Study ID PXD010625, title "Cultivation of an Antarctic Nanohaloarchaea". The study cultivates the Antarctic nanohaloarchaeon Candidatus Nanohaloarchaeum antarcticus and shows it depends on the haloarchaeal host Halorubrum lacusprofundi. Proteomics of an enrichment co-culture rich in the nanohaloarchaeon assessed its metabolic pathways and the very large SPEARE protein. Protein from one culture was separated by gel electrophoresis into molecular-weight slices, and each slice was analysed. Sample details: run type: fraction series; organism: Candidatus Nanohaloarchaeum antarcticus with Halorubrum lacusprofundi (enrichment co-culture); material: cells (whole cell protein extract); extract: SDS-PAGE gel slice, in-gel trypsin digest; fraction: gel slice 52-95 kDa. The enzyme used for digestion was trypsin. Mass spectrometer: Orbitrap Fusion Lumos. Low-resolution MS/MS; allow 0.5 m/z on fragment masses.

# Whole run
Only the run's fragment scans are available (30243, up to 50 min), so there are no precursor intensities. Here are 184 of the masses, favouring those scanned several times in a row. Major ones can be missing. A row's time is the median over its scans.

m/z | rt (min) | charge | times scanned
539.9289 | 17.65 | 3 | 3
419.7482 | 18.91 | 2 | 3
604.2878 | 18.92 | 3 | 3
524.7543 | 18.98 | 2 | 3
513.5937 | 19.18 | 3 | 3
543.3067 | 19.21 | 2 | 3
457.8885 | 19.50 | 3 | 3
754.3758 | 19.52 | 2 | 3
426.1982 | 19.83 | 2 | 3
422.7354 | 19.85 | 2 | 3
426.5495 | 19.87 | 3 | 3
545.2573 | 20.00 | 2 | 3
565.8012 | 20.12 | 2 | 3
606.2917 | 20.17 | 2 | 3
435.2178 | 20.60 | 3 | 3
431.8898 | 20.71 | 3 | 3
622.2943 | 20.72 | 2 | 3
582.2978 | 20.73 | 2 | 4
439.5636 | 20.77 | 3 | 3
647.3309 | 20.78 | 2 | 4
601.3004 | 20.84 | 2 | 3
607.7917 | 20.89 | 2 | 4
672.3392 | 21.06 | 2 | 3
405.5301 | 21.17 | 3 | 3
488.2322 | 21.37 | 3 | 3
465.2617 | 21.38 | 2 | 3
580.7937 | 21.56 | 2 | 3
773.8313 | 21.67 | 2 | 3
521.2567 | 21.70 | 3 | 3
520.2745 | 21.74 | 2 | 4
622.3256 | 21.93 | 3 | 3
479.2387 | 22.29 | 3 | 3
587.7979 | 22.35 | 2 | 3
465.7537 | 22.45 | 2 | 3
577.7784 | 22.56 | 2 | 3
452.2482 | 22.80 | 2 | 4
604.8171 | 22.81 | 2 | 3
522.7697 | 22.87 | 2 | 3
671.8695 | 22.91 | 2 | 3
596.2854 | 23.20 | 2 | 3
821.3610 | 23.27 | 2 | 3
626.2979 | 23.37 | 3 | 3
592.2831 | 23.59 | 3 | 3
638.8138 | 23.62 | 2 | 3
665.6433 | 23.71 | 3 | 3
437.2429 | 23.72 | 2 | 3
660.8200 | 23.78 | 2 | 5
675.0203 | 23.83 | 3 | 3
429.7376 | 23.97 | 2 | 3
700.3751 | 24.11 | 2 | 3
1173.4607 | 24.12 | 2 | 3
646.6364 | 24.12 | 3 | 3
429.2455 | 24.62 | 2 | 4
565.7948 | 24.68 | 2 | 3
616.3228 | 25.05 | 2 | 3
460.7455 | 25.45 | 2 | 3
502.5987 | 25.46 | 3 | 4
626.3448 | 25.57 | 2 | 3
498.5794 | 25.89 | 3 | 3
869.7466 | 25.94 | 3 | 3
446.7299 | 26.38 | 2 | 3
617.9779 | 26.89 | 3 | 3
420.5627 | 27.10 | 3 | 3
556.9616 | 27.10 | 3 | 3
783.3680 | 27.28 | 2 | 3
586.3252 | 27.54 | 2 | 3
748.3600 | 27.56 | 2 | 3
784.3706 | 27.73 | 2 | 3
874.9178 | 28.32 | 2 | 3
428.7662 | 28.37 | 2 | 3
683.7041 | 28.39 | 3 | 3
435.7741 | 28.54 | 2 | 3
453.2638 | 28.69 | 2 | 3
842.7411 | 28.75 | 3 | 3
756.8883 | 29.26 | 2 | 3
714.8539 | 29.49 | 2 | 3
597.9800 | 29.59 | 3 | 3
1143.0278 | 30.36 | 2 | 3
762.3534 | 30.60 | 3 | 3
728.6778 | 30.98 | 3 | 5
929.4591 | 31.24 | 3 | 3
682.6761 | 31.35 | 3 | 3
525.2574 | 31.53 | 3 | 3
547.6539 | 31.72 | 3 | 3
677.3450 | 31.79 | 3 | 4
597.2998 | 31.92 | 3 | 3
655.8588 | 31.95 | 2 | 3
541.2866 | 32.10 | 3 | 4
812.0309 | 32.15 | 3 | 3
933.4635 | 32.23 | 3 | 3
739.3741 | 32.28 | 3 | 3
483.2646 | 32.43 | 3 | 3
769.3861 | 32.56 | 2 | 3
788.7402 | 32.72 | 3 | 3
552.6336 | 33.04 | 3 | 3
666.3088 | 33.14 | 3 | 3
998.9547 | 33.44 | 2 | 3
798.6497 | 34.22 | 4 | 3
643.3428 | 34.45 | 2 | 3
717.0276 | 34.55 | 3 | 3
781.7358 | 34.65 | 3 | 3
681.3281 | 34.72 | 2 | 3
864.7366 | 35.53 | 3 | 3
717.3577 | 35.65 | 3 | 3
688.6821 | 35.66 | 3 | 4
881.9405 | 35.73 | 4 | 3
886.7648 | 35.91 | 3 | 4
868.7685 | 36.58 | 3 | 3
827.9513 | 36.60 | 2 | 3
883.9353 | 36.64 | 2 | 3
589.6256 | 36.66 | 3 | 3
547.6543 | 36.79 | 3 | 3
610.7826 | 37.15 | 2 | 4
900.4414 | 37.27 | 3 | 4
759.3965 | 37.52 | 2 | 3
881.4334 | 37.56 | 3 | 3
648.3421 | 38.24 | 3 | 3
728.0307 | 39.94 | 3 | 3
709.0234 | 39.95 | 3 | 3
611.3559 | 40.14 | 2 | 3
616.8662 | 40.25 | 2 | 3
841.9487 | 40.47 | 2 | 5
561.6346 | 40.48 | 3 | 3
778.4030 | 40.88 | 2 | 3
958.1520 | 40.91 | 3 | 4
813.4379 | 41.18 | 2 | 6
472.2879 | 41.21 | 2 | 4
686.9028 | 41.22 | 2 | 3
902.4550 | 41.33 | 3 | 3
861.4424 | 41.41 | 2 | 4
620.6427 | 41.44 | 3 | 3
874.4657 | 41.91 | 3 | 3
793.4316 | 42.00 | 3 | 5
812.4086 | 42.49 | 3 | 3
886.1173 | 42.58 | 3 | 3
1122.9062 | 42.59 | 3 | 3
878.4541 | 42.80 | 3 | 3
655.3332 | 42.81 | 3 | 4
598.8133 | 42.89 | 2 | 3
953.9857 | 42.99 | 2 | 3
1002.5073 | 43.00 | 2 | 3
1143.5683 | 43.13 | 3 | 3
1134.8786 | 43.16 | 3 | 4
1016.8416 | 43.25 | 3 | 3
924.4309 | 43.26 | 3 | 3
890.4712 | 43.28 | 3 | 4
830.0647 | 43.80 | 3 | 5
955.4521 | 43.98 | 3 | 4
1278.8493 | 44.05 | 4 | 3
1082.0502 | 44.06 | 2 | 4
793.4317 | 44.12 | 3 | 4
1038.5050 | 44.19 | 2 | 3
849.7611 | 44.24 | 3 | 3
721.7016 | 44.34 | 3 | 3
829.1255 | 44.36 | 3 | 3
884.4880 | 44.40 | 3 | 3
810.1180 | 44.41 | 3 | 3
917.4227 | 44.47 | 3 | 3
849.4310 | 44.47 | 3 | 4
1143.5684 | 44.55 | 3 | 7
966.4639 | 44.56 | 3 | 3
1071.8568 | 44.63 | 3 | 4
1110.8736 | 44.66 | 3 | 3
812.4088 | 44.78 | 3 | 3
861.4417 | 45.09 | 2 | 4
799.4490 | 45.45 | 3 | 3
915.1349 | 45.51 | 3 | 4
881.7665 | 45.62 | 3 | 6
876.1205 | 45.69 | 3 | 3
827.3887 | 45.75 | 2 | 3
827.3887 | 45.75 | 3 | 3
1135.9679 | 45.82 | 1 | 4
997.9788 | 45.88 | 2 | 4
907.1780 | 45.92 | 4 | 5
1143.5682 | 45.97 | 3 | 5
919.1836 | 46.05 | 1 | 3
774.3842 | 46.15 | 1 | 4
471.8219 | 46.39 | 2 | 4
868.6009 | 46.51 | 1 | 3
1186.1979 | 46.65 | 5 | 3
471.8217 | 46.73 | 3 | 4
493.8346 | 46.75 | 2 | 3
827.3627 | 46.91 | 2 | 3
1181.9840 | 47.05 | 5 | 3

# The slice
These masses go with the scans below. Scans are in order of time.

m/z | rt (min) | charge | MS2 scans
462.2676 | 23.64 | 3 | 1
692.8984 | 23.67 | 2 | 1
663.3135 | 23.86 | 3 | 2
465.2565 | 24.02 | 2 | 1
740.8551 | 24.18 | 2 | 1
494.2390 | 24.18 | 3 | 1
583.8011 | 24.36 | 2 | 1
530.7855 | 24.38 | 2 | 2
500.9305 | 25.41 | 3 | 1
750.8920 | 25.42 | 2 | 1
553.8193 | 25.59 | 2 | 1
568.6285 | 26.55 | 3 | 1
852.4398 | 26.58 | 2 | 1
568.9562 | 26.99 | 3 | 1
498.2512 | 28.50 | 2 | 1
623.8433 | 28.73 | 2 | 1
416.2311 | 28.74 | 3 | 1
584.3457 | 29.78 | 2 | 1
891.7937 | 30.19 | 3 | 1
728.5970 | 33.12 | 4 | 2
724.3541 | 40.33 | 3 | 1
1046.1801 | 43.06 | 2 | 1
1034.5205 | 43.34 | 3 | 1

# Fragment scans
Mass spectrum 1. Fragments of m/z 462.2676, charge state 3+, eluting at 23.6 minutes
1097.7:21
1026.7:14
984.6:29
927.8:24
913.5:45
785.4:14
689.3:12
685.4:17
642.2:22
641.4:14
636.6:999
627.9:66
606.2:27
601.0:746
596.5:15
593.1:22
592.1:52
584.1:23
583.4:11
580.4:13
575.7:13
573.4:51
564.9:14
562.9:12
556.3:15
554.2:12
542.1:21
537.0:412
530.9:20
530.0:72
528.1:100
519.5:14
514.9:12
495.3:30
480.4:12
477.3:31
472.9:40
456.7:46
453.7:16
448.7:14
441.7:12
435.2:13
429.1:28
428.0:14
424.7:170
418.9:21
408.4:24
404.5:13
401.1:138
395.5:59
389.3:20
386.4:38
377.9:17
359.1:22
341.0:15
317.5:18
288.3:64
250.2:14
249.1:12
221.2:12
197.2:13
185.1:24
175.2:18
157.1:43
Putative peptide: IAKQEIEREIR
Confidence: good, 85%
Also possible: LAKQEIEREIR - speculative, 15%
The sequence fits with Ile and with Leu.
Annotation for the first candidate: [(185.1, "b2"), (288.3, "y2"), (401.1, "y9^3"), (408.4, "y6^2"), (424.7, "y10^3"), (472.9, "y7^2"), (528.1, "y8-H2O^2"), (537.0, "y8^2"), (573.4, "y4"), (601.0, "y9^2"), (606.2, "b10^2"), (636.6, "y10^2"), (1097.7, "b9")]

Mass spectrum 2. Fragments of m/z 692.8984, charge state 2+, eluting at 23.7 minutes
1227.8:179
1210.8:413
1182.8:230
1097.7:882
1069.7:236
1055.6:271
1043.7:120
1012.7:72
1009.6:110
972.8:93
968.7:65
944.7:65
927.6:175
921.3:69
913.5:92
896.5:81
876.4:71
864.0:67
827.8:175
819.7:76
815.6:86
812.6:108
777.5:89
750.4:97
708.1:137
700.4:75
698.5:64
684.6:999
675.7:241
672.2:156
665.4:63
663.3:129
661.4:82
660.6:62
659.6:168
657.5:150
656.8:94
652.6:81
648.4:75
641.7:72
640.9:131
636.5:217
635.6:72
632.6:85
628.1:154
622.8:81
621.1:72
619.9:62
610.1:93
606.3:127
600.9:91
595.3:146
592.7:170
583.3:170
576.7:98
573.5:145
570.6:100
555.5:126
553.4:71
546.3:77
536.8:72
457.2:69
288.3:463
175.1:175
The same neutral mass as scan 1, at another charge and at about the same time. Recurring here: that scan's b9, y2, y4, y8^2, y9^2 and y10^2.
Putative peptide: IAKQEIEREIR
Confidence: good, 85%
Also possible: LAKQEIEREIR - speculative, 15%
The sequence fits with Ile and with Leu.
Annotation for the first candidate: [(175.1, "y1"), (288.3, "y2"), (536.8, "y8^2"), (553.4, "b5-NH3"), (573.5, "y4"), (600.9, "y9^2"), (636.5, "y10^2"), (665.4, "b6-H2O"), (812.6, "b7"), (815.6, "y6"), (927.6, "y7-NH3"), (944.7, "y7"), (968.7, "b8"), (1055.6, "y8-NH3"), (1069.7, "a9"), (1097.7, "b9"), (1182.8, "a10 or y9-H2O"), (1210.8, "b10")]

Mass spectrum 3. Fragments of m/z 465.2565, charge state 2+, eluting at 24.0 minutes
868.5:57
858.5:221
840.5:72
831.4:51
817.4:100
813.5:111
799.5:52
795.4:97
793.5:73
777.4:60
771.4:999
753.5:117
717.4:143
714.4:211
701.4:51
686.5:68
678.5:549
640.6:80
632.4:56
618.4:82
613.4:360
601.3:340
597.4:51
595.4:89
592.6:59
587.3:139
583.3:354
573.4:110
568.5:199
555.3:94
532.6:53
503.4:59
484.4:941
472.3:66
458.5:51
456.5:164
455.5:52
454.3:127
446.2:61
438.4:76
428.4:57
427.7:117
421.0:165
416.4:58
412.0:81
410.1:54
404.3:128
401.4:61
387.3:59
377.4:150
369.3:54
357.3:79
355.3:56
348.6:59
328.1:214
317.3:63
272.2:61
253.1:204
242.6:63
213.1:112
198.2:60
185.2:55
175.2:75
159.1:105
Putative peptide: ASGTEPLVR
Confidence: firm, 99%
Also possible: nothing close
Annotation: [(159.1, "b2"), (175.2, "y1"), (198.2, "b3-H2O"), (317.3, "b4"), (369.3, "y3-H2O"), (377.4, "y7-H2O^2"), (387.3, "y3"), (446.2, "b5"), (456.5, "precursor-H2O^2"), (484.4, "y4"), (595.4, "y5-H2O"), (613.4, "y5"), (714.4, "y6"), (771.4, "y7"), (840.5, "y8-H2O"), (858.5, "y8")]

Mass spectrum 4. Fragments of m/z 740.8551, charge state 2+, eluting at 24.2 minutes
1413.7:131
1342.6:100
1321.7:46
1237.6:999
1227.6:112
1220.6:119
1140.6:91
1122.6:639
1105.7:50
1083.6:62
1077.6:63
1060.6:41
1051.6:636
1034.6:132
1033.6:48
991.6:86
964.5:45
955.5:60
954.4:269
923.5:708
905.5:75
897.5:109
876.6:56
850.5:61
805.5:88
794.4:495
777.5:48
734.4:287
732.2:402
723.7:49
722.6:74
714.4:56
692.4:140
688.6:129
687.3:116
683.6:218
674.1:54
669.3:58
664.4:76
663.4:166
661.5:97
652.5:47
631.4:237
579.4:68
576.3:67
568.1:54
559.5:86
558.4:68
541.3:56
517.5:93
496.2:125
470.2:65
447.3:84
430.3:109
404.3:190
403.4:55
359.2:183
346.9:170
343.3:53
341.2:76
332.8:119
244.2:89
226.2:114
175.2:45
Putative peptide: DKDAQEYNISAAR
Confidence: firm, 99%
Also possible: nothing close
Annotation: [(175.2, "y1"), (226.2, "b2-H2O"), (244.2, "b2"), (341.2, "b3-H2O"), (359.2, "b3"), (404.3, "y4"), (430.3, "b4"), (517.5, "y5"), (541.3, "b5-NH3"), (558.4, "b5"), (631.4, "y6"), (669.3, "b6-H2O"), (683.6, "y12^2"), (687.3, "b6"), (732.2, "precursor-H2O^2"), (777.5, "y7-NH3"), (794.4, "y7"), (850.5, "b7"), (905.5, "y8-H2O"), (923.5, "y8"), (964.5, "b8"), (1033.6, "y9-H2O"), (1034.6, "y9-NH3"), (1051.6, "y9"), (1060.6, "b9-NH3"), (1077.6, "b9"), (1105.7, "y10-NH3"), (1122.6, "y10"), (1220.6, "y11-NH3"), (1237.6, "y11")]

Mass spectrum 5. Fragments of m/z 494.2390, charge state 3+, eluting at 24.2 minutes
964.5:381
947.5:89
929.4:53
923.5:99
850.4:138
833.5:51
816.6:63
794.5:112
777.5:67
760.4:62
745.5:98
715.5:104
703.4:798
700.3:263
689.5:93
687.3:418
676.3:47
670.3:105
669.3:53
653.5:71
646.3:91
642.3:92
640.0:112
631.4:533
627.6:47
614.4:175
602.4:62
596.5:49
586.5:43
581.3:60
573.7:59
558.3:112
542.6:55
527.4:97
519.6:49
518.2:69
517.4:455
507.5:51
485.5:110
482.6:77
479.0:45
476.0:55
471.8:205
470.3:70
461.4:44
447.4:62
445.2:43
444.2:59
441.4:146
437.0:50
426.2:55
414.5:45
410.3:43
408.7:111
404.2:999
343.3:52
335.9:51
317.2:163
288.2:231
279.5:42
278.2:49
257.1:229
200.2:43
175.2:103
The same neutral mass as scan 4, at another charge and at about the same time. The peaks in common include scan 4's b7, b8, y1, y4, y5, y6, y7 and y8.
Putative peptide: DKDAQEYNISAAR
Confidence: firm, 99%
Also possible: nothing close
Annotation: [(175.2, "y1"), (317.2, "y3"), (404.2, "y4"), (517.4, "y5"), (518.2, "y5 isotope"), (558.3, "b5"), (631.4, "y6"), (669.3, "b6-H2O"), (670.3, "b6-NH3"), (687.3, "b6"), (794.5, "y7"), (850.4, "b7"), (923.5, "y8"), (964.5, "b8")]

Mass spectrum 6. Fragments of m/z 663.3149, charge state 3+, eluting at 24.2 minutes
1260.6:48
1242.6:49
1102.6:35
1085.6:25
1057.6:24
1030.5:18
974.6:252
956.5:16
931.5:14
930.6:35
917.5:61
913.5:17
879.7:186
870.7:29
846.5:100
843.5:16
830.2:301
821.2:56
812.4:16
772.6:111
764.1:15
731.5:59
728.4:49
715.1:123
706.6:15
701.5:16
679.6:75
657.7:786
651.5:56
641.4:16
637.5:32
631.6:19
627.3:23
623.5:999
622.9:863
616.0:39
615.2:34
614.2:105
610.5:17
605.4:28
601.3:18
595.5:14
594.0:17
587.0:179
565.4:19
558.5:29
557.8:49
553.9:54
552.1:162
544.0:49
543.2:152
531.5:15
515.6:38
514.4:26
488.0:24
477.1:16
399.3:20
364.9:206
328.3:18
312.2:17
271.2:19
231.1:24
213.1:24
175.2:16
Putative peptide: ETVDDAKDAISDGPDRQR
Confidence: firm, 99%
Also possible: nothing close
Annotation: [(213.1, "b2-H2O"), (231.1, "b2"), (364.9, "y6^2"), (543.2, "b5-NH3"), (544.0, "b5-NH3 isotope"), (557.8, "y10^2"), (587.0, "y16^3"), (614.2, "b6-NH3 or y17-H2O^3"), (657.7, "precursor-H2O^3"), (679.6, "y12^2"), (715.1, "y13^2"), (728.4, "y6"), (772.6, "y14^2"), (830.2, "y15^2"), (846.5, "a8"), (879.7, "y16^2"), (930.6, "y8"), (931.5, "y8 isotope"), (1242.6, "b12-H2O"), (1260.6, "b12")]

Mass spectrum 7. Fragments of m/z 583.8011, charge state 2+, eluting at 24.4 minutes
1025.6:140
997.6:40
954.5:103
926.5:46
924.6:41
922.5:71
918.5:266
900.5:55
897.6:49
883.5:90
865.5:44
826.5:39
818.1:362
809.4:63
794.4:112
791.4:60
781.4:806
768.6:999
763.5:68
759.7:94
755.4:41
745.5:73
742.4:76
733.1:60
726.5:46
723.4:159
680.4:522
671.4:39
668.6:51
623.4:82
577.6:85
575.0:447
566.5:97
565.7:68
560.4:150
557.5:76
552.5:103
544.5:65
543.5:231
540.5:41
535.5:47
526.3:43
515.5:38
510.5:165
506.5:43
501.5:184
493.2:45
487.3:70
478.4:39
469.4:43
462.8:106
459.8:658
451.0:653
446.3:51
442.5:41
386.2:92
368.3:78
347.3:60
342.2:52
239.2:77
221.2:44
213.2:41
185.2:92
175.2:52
Putative peptide: FTHTGATYLR
Confidence: firm, 99%
Also possible: nothing close
Annotation: [(175.2, "y1"), (221.2, "a2"), (368.3, "b3-H2O"), (386.2, "b3"), (451.0, "y8-H2O^2"), (459.8, "y8^2"), (469.4, "b4-H2O"), (487.3, "b4"), (501.5, "y9-H2O^2"), (510.5, "y9^2"), (526.3, "b5-H2O"), (552.5, "y4"), (575.0, "precursor-H2O^2"), (623.4, "y5"), (680.4, "y6"), (763.5, "y7-H2O"), (781.4, "y7"), (900.5, "y8-H2O"), (918.5, "y8")]

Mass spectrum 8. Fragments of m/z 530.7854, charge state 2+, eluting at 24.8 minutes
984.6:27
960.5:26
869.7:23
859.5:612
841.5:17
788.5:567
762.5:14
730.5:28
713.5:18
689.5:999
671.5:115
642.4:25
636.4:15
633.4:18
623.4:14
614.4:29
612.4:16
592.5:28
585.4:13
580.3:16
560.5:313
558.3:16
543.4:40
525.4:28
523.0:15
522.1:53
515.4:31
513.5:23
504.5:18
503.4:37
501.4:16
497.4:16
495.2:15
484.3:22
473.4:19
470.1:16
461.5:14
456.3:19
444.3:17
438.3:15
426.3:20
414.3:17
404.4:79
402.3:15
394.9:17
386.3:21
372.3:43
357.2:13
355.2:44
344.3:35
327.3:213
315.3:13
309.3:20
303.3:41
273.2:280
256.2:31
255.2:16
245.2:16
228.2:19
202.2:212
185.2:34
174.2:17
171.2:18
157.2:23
Putative peptide: SNAVEGVTGVK
Confidence: firm, 99%
Also possible: nothing close
Annotation: [(185.2, "b2-NH3"), (202.2, "b2"), (256.2, "b3-NH3"), (273.2, "b3"), (303.3, "y3"), (344.3, "a4"), (355.2, "b4-NH3"), (372.3, "b4"), (386.3, "y4-H2O"), (404.4, "y4"), (484.3, "b5-NH3"), (503.4, "y5"), (522.1, "precursor-H2O^2"), (543.4, "y6-NH3"), (560.5, "y6"), (671.5, "y7-H2O"), (689.5, "y7"), (730.5, "a8"), (788.5, "y8"), (859.5, "y9")]

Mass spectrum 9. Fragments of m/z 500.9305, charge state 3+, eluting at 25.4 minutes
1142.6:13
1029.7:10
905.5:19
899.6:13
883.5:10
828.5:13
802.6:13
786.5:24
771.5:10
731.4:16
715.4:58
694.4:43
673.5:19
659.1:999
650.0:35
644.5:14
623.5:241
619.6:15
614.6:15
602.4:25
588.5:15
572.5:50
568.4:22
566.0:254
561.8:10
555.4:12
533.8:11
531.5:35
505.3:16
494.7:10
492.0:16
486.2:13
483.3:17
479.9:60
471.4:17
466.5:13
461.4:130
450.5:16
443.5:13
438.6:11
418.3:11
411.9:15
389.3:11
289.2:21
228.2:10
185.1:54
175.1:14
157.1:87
Putative peptide: ALADGDREAAAATLR
Confidence: firm, 99%
Also possible: nothing close
Annotation: [(157.1, "a2 or y1-H2O"), (185.1, "b2"), (479.9, "y9^2"), (531.5, "y5"), (566.0, "y11^2"), (602.4, "y6"), (623.5, "y12^2"), (650.0, "y13-H2O^2"), (659.1, "y13^2"), (715.4, "y14^2")]

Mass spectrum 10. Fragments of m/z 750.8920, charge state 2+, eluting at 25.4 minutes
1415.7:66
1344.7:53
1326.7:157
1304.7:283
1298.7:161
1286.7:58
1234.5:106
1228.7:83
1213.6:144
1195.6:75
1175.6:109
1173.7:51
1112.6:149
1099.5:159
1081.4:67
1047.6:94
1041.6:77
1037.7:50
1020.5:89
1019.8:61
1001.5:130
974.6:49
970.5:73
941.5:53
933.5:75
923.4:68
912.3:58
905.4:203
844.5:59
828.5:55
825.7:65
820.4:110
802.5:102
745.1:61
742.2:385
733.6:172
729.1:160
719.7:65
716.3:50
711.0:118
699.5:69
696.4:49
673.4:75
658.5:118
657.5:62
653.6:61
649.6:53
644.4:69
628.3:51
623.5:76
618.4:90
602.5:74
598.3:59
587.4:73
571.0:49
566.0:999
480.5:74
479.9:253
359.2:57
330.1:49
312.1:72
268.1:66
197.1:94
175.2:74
The same neutral mass as scan 9, in a different charge state and at about the same time. Shared peaks include that scan's y6, y9^2, y11^2 and y12^2.
Putative peptide: ALADGDREAAAATLR
Confidence: firm, 99%
Also possible: nothing close
Annotation: [(175.2, "y1"), (479.9, "y9^2"), (566.0, "y11^2"), (602.5, "y6"), (623.5, "y12^2"), (673.4, "y7"), (699.5, "b7"), (742.2, "precursor-H2O^2"), (802.5, "y8"), (828.5, "b8"), (941.5, "y9-NH3"), (970.5, "b10"), (1041.6, "b11"), (1112.6, "b12"), (1195.6, "b13-H2O"), (1213.6, "b13"), (1228.7, "y12-NH3"), (1298.7, "y13-H2O or a14"), (1326.7, "b14")]

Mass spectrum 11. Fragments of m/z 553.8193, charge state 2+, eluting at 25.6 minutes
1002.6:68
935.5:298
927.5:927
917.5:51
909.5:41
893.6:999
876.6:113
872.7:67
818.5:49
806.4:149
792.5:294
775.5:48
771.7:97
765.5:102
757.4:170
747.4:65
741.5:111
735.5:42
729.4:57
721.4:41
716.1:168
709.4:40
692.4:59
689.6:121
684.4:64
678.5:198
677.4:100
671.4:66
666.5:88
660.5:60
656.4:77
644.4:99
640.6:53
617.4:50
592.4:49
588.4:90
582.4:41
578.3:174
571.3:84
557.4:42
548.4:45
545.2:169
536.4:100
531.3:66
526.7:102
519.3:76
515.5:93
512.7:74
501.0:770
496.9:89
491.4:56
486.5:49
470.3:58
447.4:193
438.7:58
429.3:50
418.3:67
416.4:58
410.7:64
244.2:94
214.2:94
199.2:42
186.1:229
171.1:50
Putative peptide: NVTNYVLRK
Confidence: firm, 99%
Also possible: nothing close
Annotation: [(186.1, "a2"), (214.2, "b2"), (416.4, "y3"), (429.3, "b4"), (447.4, "y7^2"), (496.9, "y8^2"), (515.5, "y4"), (545.2, "precursor-H2O^2"), (592.4, "b5"), (660.5, "y5-H2O"), (678.5, "y5"), (775.5, "y6-NH3"), (792.5, "y6"), (876.6, "y7-NH3"), (893.6, "y7")]

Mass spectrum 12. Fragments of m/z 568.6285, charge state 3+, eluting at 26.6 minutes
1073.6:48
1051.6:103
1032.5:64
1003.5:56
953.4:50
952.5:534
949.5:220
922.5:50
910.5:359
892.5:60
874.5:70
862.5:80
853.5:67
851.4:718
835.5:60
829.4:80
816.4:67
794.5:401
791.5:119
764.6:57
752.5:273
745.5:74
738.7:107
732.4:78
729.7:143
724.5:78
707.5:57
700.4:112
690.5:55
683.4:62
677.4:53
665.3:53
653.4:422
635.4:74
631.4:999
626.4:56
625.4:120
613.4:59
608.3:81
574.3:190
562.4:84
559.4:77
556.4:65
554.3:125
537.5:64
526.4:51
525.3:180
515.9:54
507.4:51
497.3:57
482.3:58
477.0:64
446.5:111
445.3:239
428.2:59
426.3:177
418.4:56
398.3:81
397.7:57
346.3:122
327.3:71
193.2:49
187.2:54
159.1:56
Putative peptide: KVPGDGVVTGYGEVNGR
Confidence: firm, 99%
Also possible: nothing close
Annotation: [(327.3, "b7^2"), (346.3, "y3"), (426.3, "y8^2"), (445.3, "y4"), (477.0, "y9^2"), (497.3, "b5"), (554.3, "b6"), (556.4, "y5-H2O"), (574.3, "y5"), (613.4, "y6-H2O"), (625.4, "a7"), (631.4, "y6"), (635.4, "b7-H2O"), (653.4, "b7"), (690.5, "y14^2"), (738.7, "y15^2"), (752.5, "b8"), (794.5, "y7"), (835.5, "b9-H2O"), (851.4, "y8"), (853.5, "b9"), (892.5, "b10-H2O"), (910.5, "b10"), (952.5, "y9"), (953.4, "y9 isotope"), (1051.6, "y10"), (1073.6, "b11")]

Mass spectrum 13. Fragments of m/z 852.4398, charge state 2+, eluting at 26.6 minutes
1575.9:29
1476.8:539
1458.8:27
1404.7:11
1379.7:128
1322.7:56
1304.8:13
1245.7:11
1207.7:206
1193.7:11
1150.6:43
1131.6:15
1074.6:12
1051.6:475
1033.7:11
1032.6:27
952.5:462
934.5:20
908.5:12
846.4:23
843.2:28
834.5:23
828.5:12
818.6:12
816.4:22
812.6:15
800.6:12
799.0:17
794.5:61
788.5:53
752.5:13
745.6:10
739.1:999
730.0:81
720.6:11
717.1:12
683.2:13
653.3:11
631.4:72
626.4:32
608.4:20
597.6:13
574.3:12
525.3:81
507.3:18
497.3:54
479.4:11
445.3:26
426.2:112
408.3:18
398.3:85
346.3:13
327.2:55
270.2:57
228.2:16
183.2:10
Same neutral mass as scan 12, in a different charge state and at about the same time. Shared peaks include scan 12's y3, y4, y6, y7, y8^2, y9, y10 and y15^2.
Putative peptide: KVPGDGVVTGYGEVNGR
Confidence: firm, 99%
Also possible: nothing close
Annotation: [(228.2, "b2"), (346.3, "y3"), (426.2, "y8^2"), (445.3, "y4"), (479.4, "b5-H2O"), (497.3, "b5"), (631.4, "y6"), (730.0, "y15-H2O^2"), (739.1, "y15^2"), (752.5, "b8"), (788.5, "y16^2"), (794.5, "y7"), (834.5, "y8-NH3"), (934.5, "y9-H2O"), (952.5, "y9"), (1051.6, "y10"), (1150.6, "y11"), (1207.7, "y12"), (1322.7, "y13"), (1379.7, "y14"), (1458.8, "y15-H2O"), (1476.8, "y15"), (1575.9, "y16")]

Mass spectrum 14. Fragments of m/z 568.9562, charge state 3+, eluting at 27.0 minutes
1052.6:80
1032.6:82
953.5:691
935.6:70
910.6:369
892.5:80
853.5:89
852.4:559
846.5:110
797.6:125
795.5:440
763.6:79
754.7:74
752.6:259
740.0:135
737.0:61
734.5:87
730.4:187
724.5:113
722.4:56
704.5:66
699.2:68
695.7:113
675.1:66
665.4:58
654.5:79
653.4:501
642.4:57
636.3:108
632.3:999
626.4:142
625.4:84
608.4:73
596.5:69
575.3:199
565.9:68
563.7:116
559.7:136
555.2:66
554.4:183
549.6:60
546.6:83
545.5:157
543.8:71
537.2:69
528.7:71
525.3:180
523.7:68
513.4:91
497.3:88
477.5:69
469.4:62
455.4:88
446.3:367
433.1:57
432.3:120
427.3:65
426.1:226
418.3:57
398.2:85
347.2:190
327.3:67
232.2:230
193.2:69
Against scan 12, the neutral mass is about 0.98 Da heavier. Recurring here: that scan's b5, b6, b7, b7^2, b8 and b10.
Putative peptide: KVPGDGVVTGYGEVN(+0.98)GR
Confidence: firm, 98%
Also possible: nothing close
Annotation: [(232.2, "y2"), (327.3, "b7^2"), (347.2, "y3"), (398.2, "y7^2"), (446.3, "y4"), (477.5, "y9^2"), (497.3, "b5"), (554.4, "b6"), (555.2, "b6 isotope"), (565.9, "b12^2"), (575.3, "y5"), (625.4, "a7"), (632.3, "y6"), (636.3, "b7-NH3"), (653.4, "b7"), (654.5, "b7 isotope"), (730.4, "y15-H2O^2"), (734.5, "b8-H2O"), (752.6, "b8"), (795.5, "y7"), (852.4, "y8"), (910.6, "b10"), (953.5, "y9"), (1052.6, "y10")]

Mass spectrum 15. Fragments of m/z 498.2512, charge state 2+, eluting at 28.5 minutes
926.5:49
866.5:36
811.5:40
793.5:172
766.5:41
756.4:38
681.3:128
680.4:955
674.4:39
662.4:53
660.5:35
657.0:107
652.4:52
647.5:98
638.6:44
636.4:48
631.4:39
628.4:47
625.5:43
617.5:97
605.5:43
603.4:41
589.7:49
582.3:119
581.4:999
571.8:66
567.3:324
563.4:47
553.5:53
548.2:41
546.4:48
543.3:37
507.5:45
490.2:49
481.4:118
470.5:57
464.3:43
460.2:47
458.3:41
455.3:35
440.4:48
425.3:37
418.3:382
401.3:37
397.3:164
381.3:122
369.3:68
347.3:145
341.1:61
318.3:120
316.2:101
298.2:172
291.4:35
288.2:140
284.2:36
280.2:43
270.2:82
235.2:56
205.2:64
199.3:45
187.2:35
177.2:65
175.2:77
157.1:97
Putative peptide: EWVYAATR
Confidence: firm, 99%
Also possible: nothing close
Annotation: [(157.1, "y1-H2O"), (175.2, "y1"), (288.2, "a2"), (298.2, "b2-H2O"), (316.2, "b2"), (347.3, "y3"), (397.3, "b3-H2O"), (401.3, "y4-NH3"), (418.3, "y4"), (563.4, "y5-H2O"), (581.4, "y5"), (582.3, "y5 isotope"), (631.4, "b5-H2O"), (662.4, "y6-H2O"), (680.4, "y6"), (681.3, "y6 isotope"), (793.5, "a7"), (866.5, "y7")]

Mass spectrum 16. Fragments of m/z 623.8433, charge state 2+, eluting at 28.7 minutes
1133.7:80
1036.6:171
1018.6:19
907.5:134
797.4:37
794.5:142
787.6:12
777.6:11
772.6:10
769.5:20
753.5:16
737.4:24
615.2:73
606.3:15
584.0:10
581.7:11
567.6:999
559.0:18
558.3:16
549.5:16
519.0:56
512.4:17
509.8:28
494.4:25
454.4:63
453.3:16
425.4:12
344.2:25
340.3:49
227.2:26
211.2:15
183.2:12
Putative peptide: IPELGDKFATR
Confidence: firm, 99%
Also possible: nothing close
Annotation: [(183.2, "a2"), (211.2, "b2"), (340.3, "b3"), (453.3, "b4"), (454.4, "y8^2"), (494.4, "y4"), (509.8, "y9-H2O^2"), (519.0, "y9^2"), (567.6, "y10^2"), (737.4, "y6"), (794.5, "y7"), (907.5, "y8"), (1018.6, "y9-H2O"), (1036.6, "y9"), (1133.7, "y10")]

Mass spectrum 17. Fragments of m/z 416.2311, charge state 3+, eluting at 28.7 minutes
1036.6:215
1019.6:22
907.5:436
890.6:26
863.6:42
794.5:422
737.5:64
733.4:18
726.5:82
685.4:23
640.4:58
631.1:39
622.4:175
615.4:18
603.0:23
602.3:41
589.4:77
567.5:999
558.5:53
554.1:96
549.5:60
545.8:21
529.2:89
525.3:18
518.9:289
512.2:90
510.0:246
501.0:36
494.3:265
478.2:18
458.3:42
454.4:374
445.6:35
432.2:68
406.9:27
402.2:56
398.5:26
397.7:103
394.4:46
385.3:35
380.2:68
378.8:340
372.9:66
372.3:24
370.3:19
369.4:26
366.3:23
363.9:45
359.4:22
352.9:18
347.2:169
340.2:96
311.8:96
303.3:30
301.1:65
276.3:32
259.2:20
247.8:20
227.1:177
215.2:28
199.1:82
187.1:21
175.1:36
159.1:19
Same neutral mass as scan 16, at another charge and at about the same time. Shared peaks include that scan's y4, y6, y7, y8, y8^2, y9, y9^2 and y10^2.
Putative peptide: IPELGDKFATR
Confidence: firm, 99%
Also possible: nothing close
Annotation: [(175.1, "y1"), (227.1, "b4^2"), (311.8, "y5^2"), (340.2, "b3"), (347.2, "y3"), (369.4, "y6^2"), (378.8, "y10^3"), (397.7, "y7^2"), (454.4, "y8^2"), (494.3, "y4"), (510.0, "y9-H2O^2"), (518.9, "y9^2"), (567.5, "y10^2"), (622.4, "y5"), (737.5, "y6"), (794.5, "y7"), (907.5, "y8"), (1036.6, "y9")]

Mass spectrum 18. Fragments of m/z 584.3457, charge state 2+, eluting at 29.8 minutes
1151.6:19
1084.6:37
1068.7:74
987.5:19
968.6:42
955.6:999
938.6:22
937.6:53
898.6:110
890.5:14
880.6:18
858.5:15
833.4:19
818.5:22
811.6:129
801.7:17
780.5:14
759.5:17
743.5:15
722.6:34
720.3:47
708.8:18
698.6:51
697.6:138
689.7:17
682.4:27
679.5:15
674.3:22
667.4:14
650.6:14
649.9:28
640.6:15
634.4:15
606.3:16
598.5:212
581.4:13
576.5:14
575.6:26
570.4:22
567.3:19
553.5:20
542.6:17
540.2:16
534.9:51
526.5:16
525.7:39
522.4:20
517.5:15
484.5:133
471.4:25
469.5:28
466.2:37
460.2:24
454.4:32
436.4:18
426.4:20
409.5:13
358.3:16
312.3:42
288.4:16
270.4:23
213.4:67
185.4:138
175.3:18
Putative peptide: VLGSNVNPVLR
Confidence: firm, 99%
Also possible: nothing close
Annotation: [(185.4, "a2 or y3-H2O^2"), (213.4, "b2"), (454.4, "b5-NH3"), (471.4, "b5"), (484.5, "y4"), (534.9, "y10^2"), (570.4, "b6"), (575.6, "precursor-H2O^2"), (598.5, "y5"), (697.6, "y6"), (698.6, "y6 isotope"), (811.6, "y7"), (898.6, "y8"), (937.6, "y9-H2O"), (955.6, "y9"), (1068.7, "y10")]

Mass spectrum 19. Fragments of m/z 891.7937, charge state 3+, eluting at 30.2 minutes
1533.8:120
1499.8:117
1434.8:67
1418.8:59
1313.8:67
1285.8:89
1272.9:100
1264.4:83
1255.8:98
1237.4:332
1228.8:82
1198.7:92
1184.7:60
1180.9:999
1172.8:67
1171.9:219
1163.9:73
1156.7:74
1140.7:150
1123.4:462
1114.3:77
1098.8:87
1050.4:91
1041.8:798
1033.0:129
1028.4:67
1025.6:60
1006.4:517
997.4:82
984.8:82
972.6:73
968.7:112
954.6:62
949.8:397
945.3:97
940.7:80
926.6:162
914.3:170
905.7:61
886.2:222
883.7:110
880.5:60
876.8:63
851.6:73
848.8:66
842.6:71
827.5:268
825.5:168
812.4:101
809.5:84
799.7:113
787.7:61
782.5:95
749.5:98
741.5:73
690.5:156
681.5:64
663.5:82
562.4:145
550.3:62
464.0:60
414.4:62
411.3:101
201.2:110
Putative peptide: EAIDYALANDRDSVTLVHKGNIMK
Confidence: firm, 99%
Also possible: nothing close
Annotation: [(201.2, "b2"), (411.3, "b4-H2O"), (414.4, "y7^2"), (464.0, "y8^2"), (562.4, "y5"), (663.5, "b6"), (690.5, "y6"), (749.5, "y20^3"), (787.7, "y21^3"), (799.7, "y14^2 or b22^3"), (825.5, "y22^3"), (827.5, "y7"), (886.2, "precursor-H2O^3"), (914.3, "y16^2"), (926.6, "y8"), (940.7, "y17-H2O^2"), (949.8, "y17^2"), (1006.4, "y18^2"), (1041.8, "y19^2"), (1114.3, "y20-H2O^2"), (1123.4, "y20^2"), (1140.7, "y10"), (1171.9, "y21-H2O^2"), (1180.9, "y21^2"), (1198.7, "b22^2"), (1237.4, "y22^2"), (1272.9, "y23^2"), (1434.8, "b13"), (1533.8, "b14")]

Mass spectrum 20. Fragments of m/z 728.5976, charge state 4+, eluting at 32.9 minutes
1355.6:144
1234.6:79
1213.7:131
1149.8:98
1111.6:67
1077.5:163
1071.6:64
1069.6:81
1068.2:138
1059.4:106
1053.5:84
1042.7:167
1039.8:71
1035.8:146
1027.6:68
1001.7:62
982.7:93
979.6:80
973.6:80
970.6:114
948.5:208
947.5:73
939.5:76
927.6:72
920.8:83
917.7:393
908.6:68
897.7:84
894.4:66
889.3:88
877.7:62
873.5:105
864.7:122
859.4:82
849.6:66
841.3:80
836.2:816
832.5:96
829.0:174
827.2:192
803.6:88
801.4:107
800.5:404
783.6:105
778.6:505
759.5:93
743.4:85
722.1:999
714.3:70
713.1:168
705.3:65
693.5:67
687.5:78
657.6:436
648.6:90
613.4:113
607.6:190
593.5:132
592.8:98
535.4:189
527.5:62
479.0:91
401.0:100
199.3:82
Putative peptide: LLEQEYGDEYDIEEDIPRVEDRGK with an M+1 precursor
Confidence: firm, 99%
Also possible: nothing close
Annotation: [(199.3, "a2"), (479.0, "y8^2"), (535.4, "y9^2"), (592.8, "y10^2"), (613.4, "b5"), (657.6, "y11^2"), (693.5, "y17^3"), (722.1, "y12^2"), (759.5, "b6-NH3"), (778.6, "y13^2"), (827.2, "y14-H2O^2"), (836.2, "y14^2"), (859.4, "y7"), (908.6, "y15-H2O^2"), (917.7, "y15^2"), (939.5, "y8-NH3"), (948.5, "b8"), (1039.8, "y17^2"), (1068.2, "y18^2"), (1069.6, "y9"), (1077.5, "b9"), (1149.8, "y19^2"), (1355.6, "b11")]

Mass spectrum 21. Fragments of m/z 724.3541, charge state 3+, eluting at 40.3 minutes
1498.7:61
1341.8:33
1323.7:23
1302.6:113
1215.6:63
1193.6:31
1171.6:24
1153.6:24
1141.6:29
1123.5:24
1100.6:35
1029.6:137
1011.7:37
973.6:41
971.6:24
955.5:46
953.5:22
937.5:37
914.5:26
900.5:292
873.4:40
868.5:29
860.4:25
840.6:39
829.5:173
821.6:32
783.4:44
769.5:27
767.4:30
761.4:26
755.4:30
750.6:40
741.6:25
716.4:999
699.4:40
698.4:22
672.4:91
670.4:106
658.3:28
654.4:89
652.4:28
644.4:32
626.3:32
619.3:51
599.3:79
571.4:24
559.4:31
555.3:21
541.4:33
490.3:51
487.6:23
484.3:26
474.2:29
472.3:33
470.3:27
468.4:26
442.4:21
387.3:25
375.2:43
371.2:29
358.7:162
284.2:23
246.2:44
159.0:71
Putative peptide: AVWDSLPVSWEALPEDEAR with an M+1 precursor
Confidence: firm, 99%
Also possible: nothing close
Annotation: [(159.0, "imm(W)"), (246.2, "y2"), (358.7, "y6^2"), (375.2, "y3"), (490.3, "y4"), (541.4, "b5-H2O"), (559.4, "b5"), (571.4, "b10^2"), (619.3, "y5"), (644.4, "a6"), (654.4, "b6-H2O"), (672.4, "b6"), (698.4, "y6-H2O"), (699.4, "y6-NH3"), (716.4, "y6"), (767.4, "b14-H2O^2"), (769.5, "b7"), (829.5, "y7"), (868.5, "b8"), (900.5, "y8"), (937.5, "b9-H2O"), (955.5, "b9"), (1029.6, "y9"), (1141.6, "b10"), (1215.6, "y10"), (1302.6, "y11"), (1323.7, "b12-H2O"), (1341.8, "b12"), (1498.7, "y13")]

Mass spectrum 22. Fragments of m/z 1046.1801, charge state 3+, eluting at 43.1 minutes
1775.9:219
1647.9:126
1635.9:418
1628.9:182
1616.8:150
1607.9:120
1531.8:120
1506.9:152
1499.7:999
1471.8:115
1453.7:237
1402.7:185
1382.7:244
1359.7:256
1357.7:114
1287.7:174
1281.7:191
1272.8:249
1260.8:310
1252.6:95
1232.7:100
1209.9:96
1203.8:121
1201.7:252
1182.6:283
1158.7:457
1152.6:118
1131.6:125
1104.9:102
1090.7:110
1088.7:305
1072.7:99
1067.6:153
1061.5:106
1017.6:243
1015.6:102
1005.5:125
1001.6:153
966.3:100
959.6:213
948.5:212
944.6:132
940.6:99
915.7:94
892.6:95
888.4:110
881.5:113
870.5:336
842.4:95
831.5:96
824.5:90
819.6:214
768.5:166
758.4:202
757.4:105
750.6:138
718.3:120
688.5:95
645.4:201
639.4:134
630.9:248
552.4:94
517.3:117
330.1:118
Putative peptide: SREEIAALFNEVFEPDEPLETAEELTR with an M+2 precursor
Confidence: firm, 99%
Also possible: nothing close
Annotation: [(630.9, "b11^2"), (718.3, "y6"), (750.6, "y13^2"), (757.4, "b7"), (819.6, "y7"), (870.5, "b8"), (888.4, "y15^2"), (915.7, "b16-H2O^2"), (948.5, "y8"), (1017.6, "b9"), (1131.6, "b10"), (1158.7, "y10"), (1260.8, "y22^2 or b11"), (1287.7, "y11"), (1359.7, "b12"), (1402.7, "y12"), (1471.8, "b26-H2O^2"), (1499.7, "y13"), (1506.9, "b13"), (1628.9, "y14"), (1635.9, "b14"), (1775.9, "y15")]

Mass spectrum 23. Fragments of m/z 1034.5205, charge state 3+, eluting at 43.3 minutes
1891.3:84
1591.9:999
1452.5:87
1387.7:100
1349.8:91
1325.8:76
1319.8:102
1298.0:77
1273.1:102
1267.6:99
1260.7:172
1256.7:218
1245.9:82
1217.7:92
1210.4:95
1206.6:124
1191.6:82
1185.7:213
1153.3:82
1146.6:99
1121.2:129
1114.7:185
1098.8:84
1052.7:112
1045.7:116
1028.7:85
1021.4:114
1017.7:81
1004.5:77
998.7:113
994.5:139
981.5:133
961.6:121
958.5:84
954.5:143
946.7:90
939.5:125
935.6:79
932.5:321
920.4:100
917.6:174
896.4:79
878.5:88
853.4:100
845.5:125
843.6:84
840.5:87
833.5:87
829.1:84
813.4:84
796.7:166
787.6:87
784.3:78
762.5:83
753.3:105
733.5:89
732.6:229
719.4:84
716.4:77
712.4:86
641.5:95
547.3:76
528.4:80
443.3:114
Putative peptide: LITDIFEFC(+57.02)AGEIPSFNTISISGYHIR with an M+1 precursor
Confidence: firm, 99%
Also possible: nothing close
Annotation: [(443.3, "b4"), (528.4, "a5"), (787.6, "y14-H2O^2"), (796.7, "y14^2"), (845.5, "y7"), (853.4, "y15^2"), (917.6, "y16^2"), (932.5, "y8"), (961.6, "b8-H2O"), (981.5, "y18^2"), (1028.7, "b18^2"), (1045.7, "y9"), (1052.7, "y19-H2O^2"), (1146.6, "y10"), (1260.7, "y11"), (1267.6, "b11"), (1273.1, "y22^2"), (1591.9, "y14")]

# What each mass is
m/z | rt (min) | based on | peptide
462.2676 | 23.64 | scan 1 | IAKQEIEREIR
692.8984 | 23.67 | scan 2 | IAKQEIEREIR
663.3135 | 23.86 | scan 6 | ETVDDAKDAISDGPDRQR
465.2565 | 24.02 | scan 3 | ASGTEPLVR
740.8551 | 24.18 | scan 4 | DKDAQEYNISAAR
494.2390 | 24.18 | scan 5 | DKDAQEYNISAAR
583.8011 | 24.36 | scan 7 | FTHTGATYLR
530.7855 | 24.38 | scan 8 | SNAVEGVTGVK
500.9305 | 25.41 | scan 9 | ALADGDREAAAATLR
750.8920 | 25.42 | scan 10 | ALADGDREAAAATLR
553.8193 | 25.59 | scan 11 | NVTNYVLRK
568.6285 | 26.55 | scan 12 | KVPGDGVVTGYGEVNGR
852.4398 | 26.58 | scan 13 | KVPGDGVVTGYGEVNGR
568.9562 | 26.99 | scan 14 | KVPGDGVVTGYGEVN(+0.98)GR
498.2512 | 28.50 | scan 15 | EWVYAATR
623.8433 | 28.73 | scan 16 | IPELGDKFATR
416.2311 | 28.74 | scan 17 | IPELGDKFATR
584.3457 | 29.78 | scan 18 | VLGSNVNPVLR
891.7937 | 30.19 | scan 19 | EAIDYALANDRDSVTLVHKGNIMK
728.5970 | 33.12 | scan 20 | LLEQEYGDEYDIEEDIPRVEDRGK with an M+1 precursor
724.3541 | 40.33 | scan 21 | AVWDSLPVSWEALPEDEAR with an M+1 precursor
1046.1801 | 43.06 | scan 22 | SREEIAALFNEVFEPDEPLETAEELTR with an M+2 precursor
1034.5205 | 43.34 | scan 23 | LITDIFEFC(+57.02)AGEIPSFNTISISGYHIR with an M+1 precursor